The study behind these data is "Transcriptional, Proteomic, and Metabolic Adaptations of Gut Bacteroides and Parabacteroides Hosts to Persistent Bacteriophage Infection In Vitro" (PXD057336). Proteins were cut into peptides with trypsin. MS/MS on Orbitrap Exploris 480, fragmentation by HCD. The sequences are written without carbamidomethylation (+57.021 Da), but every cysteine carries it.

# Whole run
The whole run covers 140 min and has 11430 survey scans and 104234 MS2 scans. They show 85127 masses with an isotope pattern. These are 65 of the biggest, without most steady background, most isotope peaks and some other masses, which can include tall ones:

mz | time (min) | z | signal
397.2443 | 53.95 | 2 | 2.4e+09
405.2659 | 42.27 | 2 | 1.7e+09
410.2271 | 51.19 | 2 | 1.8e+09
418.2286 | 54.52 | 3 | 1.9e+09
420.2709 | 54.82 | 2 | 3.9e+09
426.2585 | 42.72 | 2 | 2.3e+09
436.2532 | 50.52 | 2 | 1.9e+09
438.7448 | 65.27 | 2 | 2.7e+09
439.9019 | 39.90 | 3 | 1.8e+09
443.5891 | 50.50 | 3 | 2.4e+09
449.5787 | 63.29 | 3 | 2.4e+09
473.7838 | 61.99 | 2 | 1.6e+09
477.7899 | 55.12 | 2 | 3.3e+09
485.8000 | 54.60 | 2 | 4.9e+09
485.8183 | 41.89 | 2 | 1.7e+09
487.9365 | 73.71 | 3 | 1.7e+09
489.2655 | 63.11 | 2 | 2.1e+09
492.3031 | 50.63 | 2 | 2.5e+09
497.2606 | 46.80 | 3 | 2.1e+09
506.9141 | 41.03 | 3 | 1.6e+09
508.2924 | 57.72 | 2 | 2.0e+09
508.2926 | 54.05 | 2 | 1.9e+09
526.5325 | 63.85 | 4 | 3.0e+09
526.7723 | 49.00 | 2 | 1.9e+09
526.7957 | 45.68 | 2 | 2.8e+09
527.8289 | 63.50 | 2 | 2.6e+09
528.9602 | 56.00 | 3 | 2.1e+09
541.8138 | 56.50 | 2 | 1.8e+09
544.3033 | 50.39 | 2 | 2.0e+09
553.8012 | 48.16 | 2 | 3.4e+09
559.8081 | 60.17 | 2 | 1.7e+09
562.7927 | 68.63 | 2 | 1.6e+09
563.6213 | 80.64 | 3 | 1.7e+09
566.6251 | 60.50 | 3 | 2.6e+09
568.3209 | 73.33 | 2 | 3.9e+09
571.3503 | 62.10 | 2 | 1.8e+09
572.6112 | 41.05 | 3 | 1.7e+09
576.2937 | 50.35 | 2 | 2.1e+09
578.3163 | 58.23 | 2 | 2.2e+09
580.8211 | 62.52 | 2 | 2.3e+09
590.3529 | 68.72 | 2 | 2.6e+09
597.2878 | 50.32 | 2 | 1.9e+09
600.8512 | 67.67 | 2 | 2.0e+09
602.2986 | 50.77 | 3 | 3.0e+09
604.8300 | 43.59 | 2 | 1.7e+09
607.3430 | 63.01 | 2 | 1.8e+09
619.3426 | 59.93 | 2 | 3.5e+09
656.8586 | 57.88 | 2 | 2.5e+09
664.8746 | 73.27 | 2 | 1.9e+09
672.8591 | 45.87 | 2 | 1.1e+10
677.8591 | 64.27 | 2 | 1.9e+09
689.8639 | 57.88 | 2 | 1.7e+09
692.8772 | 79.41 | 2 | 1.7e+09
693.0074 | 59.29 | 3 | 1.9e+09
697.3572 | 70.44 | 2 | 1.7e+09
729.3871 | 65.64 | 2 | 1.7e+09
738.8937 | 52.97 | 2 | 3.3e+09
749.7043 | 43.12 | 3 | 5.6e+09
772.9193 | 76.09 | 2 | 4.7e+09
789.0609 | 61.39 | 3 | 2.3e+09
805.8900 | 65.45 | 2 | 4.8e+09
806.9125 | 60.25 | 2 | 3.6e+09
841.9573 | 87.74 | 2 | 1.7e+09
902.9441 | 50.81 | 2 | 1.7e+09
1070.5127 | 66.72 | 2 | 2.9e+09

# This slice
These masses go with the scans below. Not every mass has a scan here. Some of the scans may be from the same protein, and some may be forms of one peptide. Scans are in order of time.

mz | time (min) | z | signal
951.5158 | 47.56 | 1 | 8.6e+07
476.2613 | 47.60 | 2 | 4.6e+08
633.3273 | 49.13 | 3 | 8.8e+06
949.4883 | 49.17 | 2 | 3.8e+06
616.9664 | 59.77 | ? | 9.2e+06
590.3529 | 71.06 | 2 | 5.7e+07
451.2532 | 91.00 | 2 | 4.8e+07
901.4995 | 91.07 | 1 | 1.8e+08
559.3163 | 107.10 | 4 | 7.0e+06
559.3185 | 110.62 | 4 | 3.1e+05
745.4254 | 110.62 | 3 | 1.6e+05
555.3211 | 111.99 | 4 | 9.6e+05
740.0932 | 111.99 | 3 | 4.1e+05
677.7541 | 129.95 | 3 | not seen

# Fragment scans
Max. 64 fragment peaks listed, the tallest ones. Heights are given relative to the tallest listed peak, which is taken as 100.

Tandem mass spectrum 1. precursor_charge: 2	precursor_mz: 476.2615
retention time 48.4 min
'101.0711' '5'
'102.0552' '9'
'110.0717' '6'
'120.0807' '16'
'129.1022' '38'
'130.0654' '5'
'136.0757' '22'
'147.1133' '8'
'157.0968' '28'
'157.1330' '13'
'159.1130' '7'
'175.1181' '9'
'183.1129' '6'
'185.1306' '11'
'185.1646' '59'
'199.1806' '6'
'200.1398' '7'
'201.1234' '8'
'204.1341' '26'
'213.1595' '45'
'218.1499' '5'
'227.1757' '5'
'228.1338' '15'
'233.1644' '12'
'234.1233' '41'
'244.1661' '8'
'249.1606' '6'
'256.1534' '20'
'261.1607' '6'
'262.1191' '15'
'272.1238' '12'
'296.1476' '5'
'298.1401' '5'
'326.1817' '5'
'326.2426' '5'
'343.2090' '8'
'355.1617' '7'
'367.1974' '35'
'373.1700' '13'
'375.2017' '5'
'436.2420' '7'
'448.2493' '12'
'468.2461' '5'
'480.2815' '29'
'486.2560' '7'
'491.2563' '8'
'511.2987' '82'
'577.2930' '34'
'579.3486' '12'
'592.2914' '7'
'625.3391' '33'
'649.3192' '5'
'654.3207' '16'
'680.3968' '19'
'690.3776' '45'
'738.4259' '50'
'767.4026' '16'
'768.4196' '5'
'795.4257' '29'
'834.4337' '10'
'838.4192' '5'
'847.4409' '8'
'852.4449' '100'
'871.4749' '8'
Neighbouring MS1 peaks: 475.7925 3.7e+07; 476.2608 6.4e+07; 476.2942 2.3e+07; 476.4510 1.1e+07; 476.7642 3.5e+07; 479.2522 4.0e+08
Explained peaks: 147.11 -> y1 +K | 204.13 -> y2 +G | 367.20 -> y3 +Y | 480.28 -> y4 +L | 579.35 -> y5 +V | 680.40 -> y6 +T | 795.43 -> y7 +D | 852.44 -> y8 +G | 157.10 -> b2 +VG | 272.12 -> b3 +D | 373.17 -> b4 +T | 834.43 -> y8-H2O | 355.16 -> b4-H2O | 129.10 -> a2 | 136.08 -> Imm-Y
Best match: VGDTVLYGK
Estimated probability: 0.99
Source protein: Co-chaperonin GroES (groES, Q8A6P7, Bacteroides thetaiotaomicron)
Further peaks fit a co-eluting peptide: NFIETATR/2 at m/z 476.25, with 175.12 -> y1 | 262.12 -> b2 | 375.20 -> b3 | 448.25 -> y4 | 577.29 -> y5 | 690.38 -> y6

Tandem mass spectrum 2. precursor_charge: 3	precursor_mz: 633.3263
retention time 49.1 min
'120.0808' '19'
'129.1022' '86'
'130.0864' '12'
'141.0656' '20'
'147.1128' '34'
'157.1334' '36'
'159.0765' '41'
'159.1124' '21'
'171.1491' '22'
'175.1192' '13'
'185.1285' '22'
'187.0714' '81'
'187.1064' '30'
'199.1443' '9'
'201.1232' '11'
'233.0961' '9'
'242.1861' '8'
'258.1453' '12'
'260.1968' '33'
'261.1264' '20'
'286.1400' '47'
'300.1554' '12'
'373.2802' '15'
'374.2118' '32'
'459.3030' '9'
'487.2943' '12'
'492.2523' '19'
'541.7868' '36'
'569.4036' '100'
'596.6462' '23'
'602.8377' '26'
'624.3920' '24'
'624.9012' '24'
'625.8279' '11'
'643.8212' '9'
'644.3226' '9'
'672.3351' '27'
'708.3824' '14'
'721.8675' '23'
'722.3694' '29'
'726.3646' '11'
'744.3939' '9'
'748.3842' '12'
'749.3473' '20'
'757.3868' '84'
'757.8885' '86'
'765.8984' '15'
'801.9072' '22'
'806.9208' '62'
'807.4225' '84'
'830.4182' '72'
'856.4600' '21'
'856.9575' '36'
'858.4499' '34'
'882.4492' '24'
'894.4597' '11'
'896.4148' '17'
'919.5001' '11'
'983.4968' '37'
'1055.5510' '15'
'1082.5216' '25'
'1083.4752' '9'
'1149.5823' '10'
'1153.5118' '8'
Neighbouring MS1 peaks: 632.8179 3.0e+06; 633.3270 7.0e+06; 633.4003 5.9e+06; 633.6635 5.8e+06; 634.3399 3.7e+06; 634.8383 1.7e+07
Explained peaks: 147.11 -> y1 +K | 260.20 -> y2 +L | 748.38 -> y6 | 1149.58 -> y10 | 643.82 -> y11^2+ +H | 672.34 -> y12^2+ +G | 721.87 -> y13^2+ +V | 757.39 -> y14^2+ +A | 806.92 -> y15^2+ +V | 856.46 -> y16^2+ +V | 187.07 -> b2 +GE | 286.14 -> b3 +V | 129.10 -> y1-H2O | 130.09 -> y1-NH3 | 242.19 -> y2-H2O | 159.08 -> a2 | 258.15 -> a3 | 644.32 -> y11^2+ 13C | 722.37 -> y13^2+ 13C | 757.89 -> y14^2+ 13C | 807.42 -> y15^2+ 13C | 856.96 -> y16^2+ 13C
Best match: GEVVAVGHGTKDEEMVLK
Estimated probability: 0.99
Source protein: Co-chaperonin GroES (groES, Q8A6P7, Bacteroides thetaiotaomicron)

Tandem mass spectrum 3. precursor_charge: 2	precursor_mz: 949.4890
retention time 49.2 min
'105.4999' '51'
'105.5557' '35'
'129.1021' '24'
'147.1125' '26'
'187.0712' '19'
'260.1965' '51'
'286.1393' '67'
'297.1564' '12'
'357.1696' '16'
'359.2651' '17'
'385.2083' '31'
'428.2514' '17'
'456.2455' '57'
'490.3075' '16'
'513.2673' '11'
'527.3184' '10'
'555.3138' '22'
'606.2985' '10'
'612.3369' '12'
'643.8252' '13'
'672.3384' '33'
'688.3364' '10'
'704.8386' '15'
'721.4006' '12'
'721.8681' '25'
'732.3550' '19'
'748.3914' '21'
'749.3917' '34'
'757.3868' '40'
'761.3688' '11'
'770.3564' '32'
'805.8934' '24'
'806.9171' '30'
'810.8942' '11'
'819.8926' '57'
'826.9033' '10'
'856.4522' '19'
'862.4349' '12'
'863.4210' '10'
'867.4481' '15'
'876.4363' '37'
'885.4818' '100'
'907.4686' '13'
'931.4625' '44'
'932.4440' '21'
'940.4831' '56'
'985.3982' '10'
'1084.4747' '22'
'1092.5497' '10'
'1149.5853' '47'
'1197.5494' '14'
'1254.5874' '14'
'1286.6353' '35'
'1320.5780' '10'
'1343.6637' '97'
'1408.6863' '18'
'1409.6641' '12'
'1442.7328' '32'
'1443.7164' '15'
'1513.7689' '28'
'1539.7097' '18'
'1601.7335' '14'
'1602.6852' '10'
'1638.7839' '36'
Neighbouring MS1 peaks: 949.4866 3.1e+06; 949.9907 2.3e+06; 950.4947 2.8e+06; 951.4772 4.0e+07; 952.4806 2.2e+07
The same neutral mass as scan 2, at another charge and at about the same time. The peaks in common include scan 2's y6, y10, y11^2+, y12^2+, y13^2+, y14^2+, y15^2+ and y16^2+.
Explained peaks: 147.11 -> y1 +K | 260.20 -> y2 +L | 359.27 -> y3 +V | 490.31 -> y4 +M | 748.39 -> y6 +EE | 863.42 -> y7 +D | 1092.55 -> y9 +TK | 1149.59 -> y10 +G | 1286.64 -> y11 +H | 643.83 -> y11^2+ | 1343.66 -> y12 +G | 672.34 -> y12^2+ | 1442.73 -> y13 +V | 721.87 -> y13^2+ | 1513.77 -> y14 +A | 757.39 -> y14^2+ | 806.92 -> y15^2+ +V | 856.45 -> y16^2+ +V | 187.07 -> b2 +GE | 286.14 -> b3 +V | 385.21 -> b4 +V | 456.25 -> b5 +A | 555.31 -> b6 +V | 612.34 -> b7 +G | 749.39 -> b8 +H | 907.47 -> b10 +GT | 704.84 -> b14^2+ | 1539.71 -> b15 +M | 770.36 -> b15^2+ | 1638.78 -> b16 +V | 819.89 -> b16^2+ | 876.44 -> b17^2+ +L | 129.10 -> y1-H2O | 810.89 -> b16-H2O^2+ | 428.25 -> a5 | 527.32 -> a6 | 721.40 -> a8 | 940.48 -> precursor-H2O^2+
Best match: GEVVAVGHGTKDEEMVLK
Estimated probability: 0.99
Source protein: Co-chaperonin GroES (groES, Q8A6P7, Bacteroides thetaiotaomicron)

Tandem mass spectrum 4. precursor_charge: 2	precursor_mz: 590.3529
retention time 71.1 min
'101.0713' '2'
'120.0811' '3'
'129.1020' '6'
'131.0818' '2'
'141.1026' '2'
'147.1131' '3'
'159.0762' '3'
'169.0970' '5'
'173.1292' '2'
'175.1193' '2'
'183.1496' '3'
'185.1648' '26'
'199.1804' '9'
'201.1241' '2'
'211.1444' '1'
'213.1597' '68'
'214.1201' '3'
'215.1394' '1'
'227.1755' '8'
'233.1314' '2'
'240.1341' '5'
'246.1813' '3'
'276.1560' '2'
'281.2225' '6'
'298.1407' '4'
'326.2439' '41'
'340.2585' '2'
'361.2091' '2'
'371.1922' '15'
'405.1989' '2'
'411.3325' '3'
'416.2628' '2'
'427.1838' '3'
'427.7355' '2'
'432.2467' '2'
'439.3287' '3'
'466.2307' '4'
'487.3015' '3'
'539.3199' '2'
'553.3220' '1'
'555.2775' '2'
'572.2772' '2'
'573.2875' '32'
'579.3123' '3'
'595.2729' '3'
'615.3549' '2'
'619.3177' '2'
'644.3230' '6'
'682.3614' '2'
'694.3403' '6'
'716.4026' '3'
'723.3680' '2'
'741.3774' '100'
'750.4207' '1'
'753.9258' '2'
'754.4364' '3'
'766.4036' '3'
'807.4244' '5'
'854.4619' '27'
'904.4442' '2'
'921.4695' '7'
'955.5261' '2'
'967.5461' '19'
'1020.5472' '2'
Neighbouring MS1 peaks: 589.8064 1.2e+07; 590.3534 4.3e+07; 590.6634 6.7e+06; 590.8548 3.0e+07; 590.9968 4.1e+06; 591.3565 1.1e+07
Explained peaks: 147.11 -> y1 +K | 276.16 -> y2 +E | 405.20 -> y3 +E | 573.29 -> y5 +PA | 644.32 -> y6 +A | 741.38 -> y7 +P | 371.19 -> y7^2+ | 854.46 -> y8 +L | 427.74 -> y8^2+ | 967.55 -> y9 +I | 213.16 -> b2 +VL | 326.24 -> b3 +I | 439.33 -> b4 +L | 129.10 -> y1-H2O | 555.28 -> y5-H2O | 723.37 -> y7-H2O | 185.16 -> a2 | 411.33 -> a4 | 141.10 -> int PA-CO | 169.10 -> int PA | 183.15 -> int LP-CO | 199.18 -> int LI-CO | 211.14 -> int LP | 227.18 -> int LI | 240.13 -> int APA | 298.14 -> int PAE | 340.26 -> int LIL | 427.18 -> int PAEE | 466.23 -> int PAPAE | 595.27 -> int PAPAEE
Best match: VLILPAPAEEK
Estimated probability: 0.99
Source protein: Co-chaperonin GroES (groES, Q8A6P7, Bacteroides thetaiotaomicron)
Further peaks fit a co-eluting peptide: GTVNLDFADVK/2 at m/z 589.81, with 159.08 -> b2 | 246.18 -> y2 | 361.21 -> y3 | 432.25 -> y4 | 579.31 -> y5 | 694.34 -> y6 | 807.42 -> y7 | 921.47 -> y8

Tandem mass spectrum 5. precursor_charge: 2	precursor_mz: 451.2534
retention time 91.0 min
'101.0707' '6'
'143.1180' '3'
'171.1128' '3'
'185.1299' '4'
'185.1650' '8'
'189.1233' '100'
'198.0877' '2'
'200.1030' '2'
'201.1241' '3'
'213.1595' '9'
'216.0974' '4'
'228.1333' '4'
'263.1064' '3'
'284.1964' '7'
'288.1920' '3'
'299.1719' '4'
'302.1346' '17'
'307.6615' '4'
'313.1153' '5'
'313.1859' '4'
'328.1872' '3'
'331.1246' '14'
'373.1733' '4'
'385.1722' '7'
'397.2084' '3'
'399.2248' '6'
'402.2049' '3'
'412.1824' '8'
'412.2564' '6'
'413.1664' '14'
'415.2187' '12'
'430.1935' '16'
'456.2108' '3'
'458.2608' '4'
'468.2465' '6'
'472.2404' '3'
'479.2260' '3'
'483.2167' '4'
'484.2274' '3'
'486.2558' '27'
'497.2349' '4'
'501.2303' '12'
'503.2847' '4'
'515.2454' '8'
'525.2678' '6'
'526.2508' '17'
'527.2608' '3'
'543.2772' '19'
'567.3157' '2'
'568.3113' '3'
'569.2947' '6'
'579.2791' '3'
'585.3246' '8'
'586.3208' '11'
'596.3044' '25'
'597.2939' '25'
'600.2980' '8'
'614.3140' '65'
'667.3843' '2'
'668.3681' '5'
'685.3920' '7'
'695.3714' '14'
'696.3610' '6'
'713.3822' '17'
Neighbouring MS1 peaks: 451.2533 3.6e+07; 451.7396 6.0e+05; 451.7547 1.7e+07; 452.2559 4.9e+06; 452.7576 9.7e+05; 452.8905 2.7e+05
Explained peaks: 189.12 -> y2 +LG | 288.19 -> y3 +V | 216.10 -> b2 +QS | 331.12 -> b3 +D | 430.19 -> b4 +V | 543.28 -> b5 +L | 614.31 -> b6 +A | 713.38 -> b7 +V | 171.11 -> y2-H2O | 198.09 -> b2-H2O | 313.12 -> b3-H2O | 412.18 -> b4-H2O | 413.17 -> b4-NH3 | 525.27 -> b5-H2O | 526.25 -> b5-NH3 | 596.30 -> b6-H2O | 695.37 -> b7-H2O | 696.36 -> b7-NH3 | 101.07 -> a1 | 586.32 -> a6 | 685.39 -> a7 | 185.13 -> int LA | 185.17 -> int VL-CO | 213.16 -> int VL | 284.20 -> int VLA | 302.13 -> int SDV | 328.19 -> int DVL | 399.22 -> int DVLA | 415.22 -> int SDVL
Best match: QSDVLAVLG
Estimated probability: 0.99
Source protein: a variant or close relative of Co-chaperonin GroES (groES, Q8A6P7, Bacteroides thetaiotaomicron)

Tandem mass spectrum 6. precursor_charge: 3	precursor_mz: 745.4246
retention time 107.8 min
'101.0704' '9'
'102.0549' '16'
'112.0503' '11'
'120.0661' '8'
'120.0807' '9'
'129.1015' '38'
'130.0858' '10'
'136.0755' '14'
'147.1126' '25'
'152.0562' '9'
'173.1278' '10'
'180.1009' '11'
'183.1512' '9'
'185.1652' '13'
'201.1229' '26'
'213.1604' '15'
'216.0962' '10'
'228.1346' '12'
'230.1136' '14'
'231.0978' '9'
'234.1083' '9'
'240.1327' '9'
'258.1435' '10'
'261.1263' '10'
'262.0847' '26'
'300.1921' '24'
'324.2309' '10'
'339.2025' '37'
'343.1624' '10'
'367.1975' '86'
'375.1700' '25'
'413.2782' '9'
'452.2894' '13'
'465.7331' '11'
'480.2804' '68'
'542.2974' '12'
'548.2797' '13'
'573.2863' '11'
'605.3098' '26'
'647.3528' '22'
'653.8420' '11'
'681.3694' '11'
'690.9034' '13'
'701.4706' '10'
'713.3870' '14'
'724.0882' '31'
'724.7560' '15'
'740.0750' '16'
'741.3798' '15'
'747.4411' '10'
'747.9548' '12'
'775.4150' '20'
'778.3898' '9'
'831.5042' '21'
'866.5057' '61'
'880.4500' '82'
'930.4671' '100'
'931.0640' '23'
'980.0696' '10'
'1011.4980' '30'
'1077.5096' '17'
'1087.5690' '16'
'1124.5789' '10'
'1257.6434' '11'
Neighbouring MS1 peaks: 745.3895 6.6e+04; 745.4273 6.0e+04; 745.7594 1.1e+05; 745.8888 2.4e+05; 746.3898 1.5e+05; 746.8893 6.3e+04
Relative to scan 4, this peptide measures about 1054.56 Da heavier. Shared peaks include scan 4's y1, y5 and y7.
Explained peaks: 147.11 -> y1 +K | 573.29 -> y5 | 741.38 -> y7 +PA | 866.51 -> y16^2+ | 262.08 -> b2 +M(+15.99)N | 375.17 -> b3 +I | 690.90 -> b12^2+ | 747.44 -> b13^2+ +L | 831.50 -> b15^2+ +PA | 980.07 -> b18^2+ +PAE | 129.10 -> y1-H2O | 130.09 -> y1-NH3 | 258.14 -> y2-H2O | 724.09 -> precursor-CH4SO^3+ | 102.05 -> Imm-E
Best match: M(+15.99)NIKPLADRVLILPAPAEEK
Estimated probability: 0.90
Source protein: Co-chaperonin GroES (groES, Q8A6P7, Bacteroides thetaiotaomicron)
Further peaks fit a co-eluting peptide: SIVLM(+15.99)PIDPDAFR/2 at m/z 745.39, with 201.12 -> b2 | 300.19 -> b3 | 413.28 -> b4 | 930.47 -> y8 | 1077.51 -> y9

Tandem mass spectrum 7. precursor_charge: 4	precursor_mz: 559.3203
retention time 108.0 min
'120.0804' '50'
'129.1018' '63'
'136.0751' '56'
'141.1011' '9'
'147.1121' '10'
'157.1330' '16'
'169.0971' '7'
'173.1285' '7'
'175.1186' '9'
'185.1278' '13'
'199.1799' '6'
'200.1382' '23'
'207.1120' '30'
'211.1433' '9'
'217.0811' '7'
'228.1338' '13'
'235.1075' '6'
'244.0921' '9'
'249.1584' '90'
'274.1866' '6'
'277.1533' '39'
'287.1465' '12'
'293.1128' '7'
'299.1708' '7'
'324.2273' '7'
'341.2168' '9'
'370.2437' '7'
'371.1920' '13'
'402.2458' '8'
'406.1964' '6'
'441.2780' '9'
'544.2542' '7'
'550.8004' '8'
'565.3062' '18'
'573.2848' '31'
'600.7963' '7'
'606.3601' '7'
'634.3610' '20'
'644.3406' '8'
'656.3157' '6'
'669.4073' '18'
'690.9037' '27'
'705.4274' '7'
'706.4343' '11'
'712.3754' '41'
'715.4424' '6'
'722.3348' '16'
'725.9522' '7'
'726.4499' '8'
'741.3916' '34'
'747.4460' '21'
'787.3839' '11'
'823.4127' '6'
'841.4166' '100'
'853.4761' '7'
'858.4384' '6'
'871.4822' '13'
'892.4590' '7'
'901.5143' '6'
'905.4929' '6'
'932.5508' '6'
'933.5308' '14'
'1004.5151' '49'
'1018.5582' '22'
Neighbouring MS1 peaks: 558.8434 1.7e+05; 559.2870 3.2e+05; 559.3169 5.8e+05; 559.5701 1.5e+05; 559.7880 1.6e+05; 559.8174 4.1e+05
Same neutral mass as scan 6, at another charge and at about the same time. Shared peaks include that scan's b12^2+, b13^2+, y1 and y5.
Explained peaks: 147.11 -> y1 +K | 573.28 -> y5 | 287.15 -> y5^2+ | 371.19 -> y7^2+ +PA | 634.36 -> b11^2+ | 690.90 -> b12^2+ +I | 747.45 -> b13^2+ +L | 129.10 -> y1-H2O
Best match: M(+15.99)NIKPLADRVLILPAPAEEK
Estimated probability: 0.90
Source protein: Co-chaperonin GroES (groES, Q8A6P7, Bacteroides thetaiotaomicron)
Further peaks fit a co-eluting peptide: IANLVAFLQK/2 at m/z 558.84, with 185.13 -> b2 | 299.17 -> b3 | 606.36 -> y5 | 705.43 -> y6 | 932.55 -> y8

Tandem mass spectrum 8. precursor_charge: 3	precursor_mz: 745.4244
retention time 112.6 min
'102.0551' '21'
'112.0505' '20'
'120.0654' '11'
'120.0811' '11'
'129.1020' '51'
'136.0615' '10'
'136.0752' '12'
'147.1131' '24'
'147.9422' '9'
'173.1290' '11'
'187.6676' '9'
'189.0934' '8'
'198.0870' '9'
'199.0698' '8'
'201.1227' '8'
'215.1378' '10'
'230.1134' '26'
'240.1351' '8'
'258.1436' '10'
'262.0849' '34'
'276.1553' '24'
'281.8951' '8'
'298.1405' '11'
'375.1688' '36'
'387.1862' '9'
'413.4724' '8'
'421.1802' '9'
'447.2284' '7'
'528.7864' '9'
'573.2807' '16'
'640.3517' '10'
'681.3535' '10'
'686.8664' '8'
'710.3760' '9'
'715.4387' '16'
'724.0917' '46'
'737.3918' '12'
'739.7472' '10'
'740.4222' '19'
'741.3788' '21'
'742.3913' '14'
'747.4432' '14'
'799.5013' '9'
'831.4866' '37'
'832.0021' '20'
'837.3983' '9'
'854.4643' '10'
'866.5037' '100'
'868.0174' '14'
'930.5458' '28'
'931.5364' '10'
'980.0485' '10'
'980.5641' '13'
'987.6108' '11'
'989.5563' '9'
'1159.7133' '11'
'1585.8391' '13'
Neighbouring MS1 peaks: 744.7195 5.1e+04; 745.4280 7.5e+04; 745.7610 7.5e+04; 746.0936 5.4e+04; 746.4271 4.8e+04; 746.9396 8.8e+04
Same precursor as scan 6, but 5 min later. Recurring here: scan 6's b3, b13^2+, b15^2+, b18^2+, y1, y5, y7 and y16^2+.
Explained peaks: 147.11 -> y1 +K | 276.16 -> y2 +E | 573.28 -> y5 +PAE | 741.38 -> y7 +PA | 854.46 -> y8 +L | 866.50 -> y16^2+ | 930.55 -> y17^2+ +K | 262.08 -> b2 +M(+15.99)N | 375.17 -> b3 +I | 747.44 -> b13^2+ | 831.49 -> b15^2+ +PA | 980.05 -> b18^2+ +PAE | 129.10 -> y1-H2O | 258.14 -> y2-H2O | 387.19 -> y3-H2O | 198.09 -> b2-CH4SO | 724.09 -> precursor-CH4SO^3+ | 739.75 -> precursor-NH3^3+ | 240.14 -> int APA | 298.14 -> int PAE | 102.06 -> Imm-E
Best match: M(+15.99)NIKPLADRVLILPAPAEEK
Estimated probability: 0.90
Source protein: Co-chaperonin GroES (groES, Q8A6P7, Bacteroides thetaiotaomicron)

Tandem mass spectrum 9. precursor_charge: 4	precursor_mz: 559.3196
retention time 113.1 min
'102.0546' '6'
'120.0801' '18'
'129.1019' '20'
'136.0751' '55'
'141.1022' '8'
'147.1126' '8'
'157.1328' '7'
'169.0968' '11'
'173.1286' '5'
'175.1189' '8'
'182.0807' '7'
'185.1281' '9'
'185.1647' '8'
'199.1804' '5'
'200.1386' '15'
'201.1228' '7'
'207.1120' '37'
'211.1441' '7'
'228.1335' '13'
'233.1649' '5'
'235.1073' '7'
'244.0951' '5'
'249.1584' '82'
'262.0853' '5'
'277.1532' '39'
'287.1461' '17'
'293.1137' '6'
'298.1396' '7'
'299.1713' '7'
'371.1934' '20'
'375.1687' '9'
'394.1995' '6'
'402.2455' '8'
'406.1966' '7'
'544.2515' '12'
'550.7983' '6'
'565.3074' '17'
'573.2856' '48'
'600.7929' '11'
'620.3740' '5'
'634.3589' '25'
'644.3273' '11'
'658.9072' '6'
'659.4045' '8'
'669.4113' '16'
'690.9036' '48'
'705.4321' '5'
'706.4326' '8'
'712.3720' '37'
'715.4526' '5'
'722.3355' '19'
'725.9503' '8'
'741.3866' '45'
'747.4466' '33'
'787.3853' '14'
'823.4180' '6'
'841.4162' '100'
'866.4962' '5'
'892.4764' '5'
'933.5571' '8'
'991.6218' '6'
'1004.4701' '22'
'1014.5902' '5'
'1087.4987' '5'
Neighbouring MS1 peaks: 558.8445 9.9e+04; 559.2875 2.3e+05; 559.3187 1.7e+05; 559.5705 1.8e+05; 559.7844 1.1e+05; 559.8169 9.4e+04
The same neutral mass as scan 8, in a different charge state. The peaks in common include scan 8's b2, b3, b13^2+, y1, y5, y7 and y16^2+.
Explained peaks: 147.11 -> y1 +K | 573.29 -> y5 | 287.15 -> y5^2+ | 644.33 -> y6 +A | 741.39 -> y7 +P | 371.19 -> y7^2+ | 866.50 -> y16^2+ | 262.09 -> b2 +M(+15.99)N | 375.17 -> b3 +I | 634.36 -> b11^2+ | 690.90 -> b12^2+ +I | 747.45 -> b13^2+ +L | 129.10 -> y1-H2O | 659.40 -> y12-H2O^2+ | 298.14 -> int PAE | 102.05 -> Imm-E
Best match: M(+15.99)NIKPLADRVLILPAPAEEK
Estimated probability: 0.90
Source protein: Co-chaperonin GroES (groES, Q8A6P7, Bacteroides thetaiotaomicron)

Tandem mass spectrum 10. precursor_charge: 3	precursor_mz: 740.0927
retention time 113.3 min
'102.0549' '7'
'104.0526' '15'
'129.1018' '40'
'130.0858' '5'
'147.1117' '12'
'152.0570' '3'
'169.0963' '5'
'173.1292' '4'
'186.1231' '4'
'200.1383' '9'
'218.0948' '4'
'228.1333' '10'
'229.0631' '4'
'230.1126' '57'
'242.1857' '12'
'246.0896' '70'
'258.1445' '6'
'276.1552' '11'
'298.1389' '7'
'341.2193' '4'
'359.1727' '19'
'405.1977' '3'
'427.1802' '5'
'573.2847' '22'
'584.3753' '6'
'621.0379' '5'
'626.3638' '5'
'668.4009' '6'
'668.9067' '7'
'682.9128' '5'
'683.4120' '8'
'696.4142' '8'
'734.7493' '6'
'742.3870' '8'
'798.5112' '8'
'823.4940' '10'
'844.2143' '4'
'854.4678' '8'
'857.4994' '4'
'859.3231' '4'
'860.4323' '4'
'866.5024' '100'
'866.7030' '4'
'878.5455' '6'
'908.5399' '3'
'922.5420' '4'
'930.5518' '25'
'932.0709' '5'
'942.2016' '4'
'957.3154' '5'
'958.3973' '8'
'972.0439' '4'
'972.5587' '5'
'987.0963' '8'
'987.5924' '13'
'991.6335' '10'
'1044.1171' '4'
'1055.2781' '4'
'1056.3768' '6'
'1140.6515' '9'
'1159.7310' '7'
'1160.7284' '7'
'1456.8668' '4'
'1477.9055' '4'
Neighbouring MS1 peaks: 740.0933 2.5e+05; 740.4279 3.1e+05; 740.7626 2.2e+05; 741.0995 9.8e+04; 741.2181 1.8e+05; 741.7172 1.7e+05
Compared with scan 9, the neutral mass is about 15.99 Da lighter. Recurring here: scan 9's y1, y5 and y16^2+. Shifted by that mass, divided by the ion's charge: that scan's b2 to 246.09, b3 to 359.17, b11^2+ to 626.36, b12^2+ to 682.91.
Explained peaks: 147.11 -> y1 +K | 276.16 -> y2 +E | 405.20 -> y3 +E | 573.28 -> y5 +PA | 854.47 -> y8 +LPA | 668.40 -> y12^2+ | 866.50 -> y16^2+ | 930.55 -> y17^2+ +K | 987.10 -> y18^2+ +I | 1044.12 -> y19^2+ +N | 696.41 -> y19^3+ | 246.09 -> b2 +MN | 359.17 -> b3 +I | 626.36 -> b11^2+ | 682.91 -> b12^2+ +I | 1477.91 -> b13 +L | 823.49 -> b15^2+ +PA | 972.04 -> b18^2+ +PAE | 129.10 -> y1-H2O | 130.09 -> y1-NH3 | 258.14 -> y2-H2O | 857.50 -> y16-H2O^2+ | 229.06 -> b2-NH3 | 218.09 -> a2 | 169.10 -> int PA | 200.14 -> int NI-CO | 228.13 -> int NI | 242.19 -> int IK | 298.14 -> int PAE | 427.18 -> int PAEE | 102.05 -> Imm-E | 104.05 -> Imm-M | 668.91 -> y12^2+ 13C | 987.59 -> y18^2+ 13C
Best match: MNIKPLADRVLILPAPAEEK
Estimated probability: 0.99
Source protein: Co-chaperonin GroES (groES, Q8A6P7, Bacteroides thetaiotaomicron)

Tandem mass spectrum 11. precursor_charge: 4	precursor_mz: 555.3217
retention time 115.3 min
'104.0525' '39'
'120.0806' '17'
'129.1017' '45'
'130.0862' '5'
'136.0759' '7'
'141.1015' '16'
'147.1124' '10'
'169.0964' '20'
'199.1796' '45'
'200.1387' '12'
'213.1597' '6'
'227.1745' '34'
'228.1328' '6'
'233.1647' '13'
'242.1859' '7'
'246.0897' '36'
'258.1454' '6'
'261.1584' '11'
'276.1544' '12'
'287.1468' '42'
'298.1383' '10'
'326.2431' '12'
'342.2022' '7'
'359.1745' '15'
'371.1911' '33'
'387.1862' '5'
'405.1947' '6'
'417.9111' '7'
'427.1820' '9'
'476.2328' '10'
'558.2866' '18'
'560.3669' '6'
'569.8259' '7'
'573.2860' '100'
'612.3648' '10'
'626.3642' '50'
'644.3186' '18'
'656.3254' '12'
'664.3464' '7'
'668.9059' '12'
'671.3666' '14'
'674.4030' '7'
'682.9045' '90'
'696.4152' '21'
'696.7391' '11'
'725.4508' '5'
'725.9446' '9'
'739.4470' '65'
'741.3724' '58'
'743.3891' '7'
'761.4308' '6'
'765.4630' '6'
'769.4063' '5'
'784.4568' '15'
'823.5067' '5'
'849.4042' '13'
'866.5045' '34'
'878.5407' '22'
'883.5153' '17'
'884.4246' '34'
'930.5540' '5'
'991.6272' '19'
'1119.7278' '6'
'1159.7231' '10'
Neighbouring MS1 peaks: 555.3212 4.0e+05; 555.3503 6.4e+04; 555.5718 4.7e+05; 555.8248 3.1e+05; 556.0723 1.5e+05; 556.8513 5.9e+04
The same neutral mass as scan 10, at another charge, but 2 min later. Recurring here: that scan's b12^2+, y1, y2, y3, y5, y16^2+, y17^2+ and y19^3+.
Explained peaks: 147.11 -> y1 +K | 276.15 -> y2 +E | 405.19 -> y3 +E | 476.23 -> y4 +A | 573.29 -> y5 +P | 287.15 -> y5^2+ | 644.32 -> y6 +A | 741.37 -> y7 +P | 371.19 -> y7^2+ | 761.43 -> y14^2+ | 866.50 -> y16^2+ +PL | 930.55 -> y17^2+ +K | 696.42 -> y19^3+ +NI | 246.09 -> b2 +MN | 359.17 -> b3 +I | 569.83 -> b10^2+ | 626.36 -> b11^2+ +L | 417.91 -> b11^3+ | 682.90 -> b12^2+ +I | 739.45 -> b13^2+ +L | 129.10 -> y1-H2O | 130.09 -> y1-NH3 | 258.15 -> y2-H2O | 387.19 -> y3-H2O | 141.10 -> int PA-CO | 169.10 -> int PA | 200.14 -> int NI-CO | 213.16 -> int VL | 228.13 -> int NI | 242.19 -> int IK | 298.14 -> int PAE | 427.18 -> int PAEE | 104.05 -> Imm-M
Best match: MNIKPLADRVLILPAPAEEK
Estimated probability: 0.99
Source protein: Co-chaperonin GroES (groES, Q8A6P7, Bacteroides thetaiotaomicron)
Further peaks fit a co-eluting peptide: LLVILPEANK/2 at m/z 555.35, with 227.17 -> b2 | 326.24 -> b3 | 558.29 -> y5 | 671.37 -> y6 | 784.46 -> y7

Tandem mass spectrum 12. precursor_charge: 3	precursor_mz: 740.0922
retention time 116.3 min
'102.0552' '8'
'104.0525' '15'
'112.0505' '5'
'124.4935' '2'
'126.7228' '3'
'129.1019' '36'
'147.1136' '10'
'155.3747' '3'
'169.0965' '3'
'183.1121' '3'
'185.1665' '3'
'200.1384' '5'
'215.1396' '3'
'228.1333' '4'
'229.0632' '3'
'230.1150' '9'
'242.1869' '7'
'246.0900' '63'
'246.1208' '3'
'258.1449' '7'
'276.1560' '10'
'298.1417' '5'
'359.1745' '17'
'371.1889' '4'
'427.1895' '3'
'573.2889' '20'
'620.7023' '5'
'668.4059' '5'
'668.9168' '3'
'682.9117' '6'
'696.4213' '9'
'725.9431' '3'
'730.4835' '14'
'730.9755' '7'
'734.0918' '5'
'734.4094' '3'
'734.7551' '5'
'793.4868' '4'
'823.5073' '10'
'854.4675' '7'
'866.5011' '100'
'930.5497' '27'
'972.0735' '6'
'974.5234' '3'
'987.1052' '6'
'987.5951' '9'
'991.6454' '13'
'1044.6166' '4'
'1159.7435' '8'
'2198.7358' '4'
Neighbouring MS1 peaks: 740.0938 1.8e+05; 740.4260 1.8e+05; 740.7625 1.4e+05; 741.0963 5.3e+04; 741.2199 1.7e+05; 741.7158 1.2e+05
The same precursor as scan 10, but 3 min later. Recurring here: that scan's y1, y2, y5, y8, y12^2+, y16^2+, y17^2+ and y18^2+.
Explained peaks: 147.11 -> y1 +K | 276.16 -> y2 +E | 573.29 -> y5 +PAE | 371.19 -> y7^2+ +PA | 854.47 -> y8 +L | 668.41 -> y12^2+ | 866.50 -> y16^2+ | 930.55 -> y17^2+ +K | 620.70 -> y17^3+ | 987.11 -> y18^2+ +I | 246.09 -> b2 +MN | 359.17 -> b3 +I | 682.91 -> b12^2+ | 823.51 -> b15^2+ +LPA | 972.07 -> b18^2+ +PAE | 129.10 -> y1-H2O | 258.14 -> y2-H2O | 229.06 -> b2-NH3 | 734.09 -> precursor-H2O^3+ | 734.41 -> precursor-NH3^3+ | 169.10 -> int PA | 200.14 -> int NI-CO | 228.13 -> int NI | 242.19 -> int IK | 298.14 -> int PAE | 102.06 -> Imm-E | 104.05 -> Imm-M
Best match: MNIKPLADRVLILPAPAEEK
Estimated probability: 0.90
Source protein: Co-chaperonin GroES (groES, Q8A6P7, Bacteroides thetaiotaomicron)

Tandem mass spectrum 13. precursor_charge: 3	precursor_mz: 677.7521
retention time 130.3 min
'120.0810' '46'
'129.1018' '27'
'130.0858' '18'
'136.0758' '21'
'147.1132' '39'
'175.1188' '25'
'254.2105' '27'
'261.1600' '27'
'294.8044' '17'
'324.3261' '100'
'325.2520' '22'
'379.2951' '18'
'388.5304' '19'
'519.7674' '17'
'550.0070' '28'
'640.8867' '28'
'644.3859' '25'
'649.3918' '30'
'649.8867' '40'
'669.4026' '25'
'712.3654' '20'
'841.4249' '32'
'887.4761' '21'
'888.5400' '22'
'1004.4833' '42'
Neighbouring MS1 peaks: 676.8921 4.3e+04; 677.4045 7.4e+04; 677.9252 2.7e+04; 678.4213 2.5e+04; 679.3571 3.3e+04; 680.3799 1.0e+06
Explained peaks: no assignments
Best match: unassigned

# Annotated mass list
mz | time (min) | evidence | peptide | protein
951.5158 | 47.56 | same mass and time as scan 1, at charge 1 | VGDTVLYGK | groES
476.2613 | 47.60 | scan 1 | VGDTVLYGK | groES
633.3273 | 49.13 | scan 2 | GEVVAVGHGTKDEEMVLK | groES
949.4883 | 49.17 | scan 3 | GEVVAVGHGTKDEEMVLK | groES
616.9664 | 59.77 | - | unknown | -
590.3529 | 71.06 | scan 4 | VLILPAPAEEK | groES
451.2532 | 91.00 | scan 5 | QSDVLAVLG | a variant or close relative of groES
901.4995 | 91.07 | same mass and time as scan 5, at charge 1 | QSDVLAVLG | a variant or close relative of groES
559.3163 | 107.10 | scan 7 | M(+15.99)NIKPLADRVLILPAPAEEK | groES
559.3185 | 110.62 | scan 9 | M(+15.99)NIKPLADRVLILPAPAEEK | groES
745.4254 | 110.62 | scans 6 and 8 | M(+15.99)NIKPLADRVLILPAPAEEK | groES
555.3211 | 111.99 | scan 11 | MNIKPLADRVLILPAPAEEK | groES
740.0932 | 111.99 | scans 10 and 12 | MNIKPLADRVLILPAPAEEK | groES
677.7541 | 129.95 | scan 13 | unknown | -

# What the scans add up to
- Scans 1, 2, 3, 4, 5, 6, 7, 8, 9, 10, 11 and 12: 5 peptides of Co-chaperonin GroES (groES, Q8A6P7, Bacteroides thetaiotaomicron) or of its close relatives.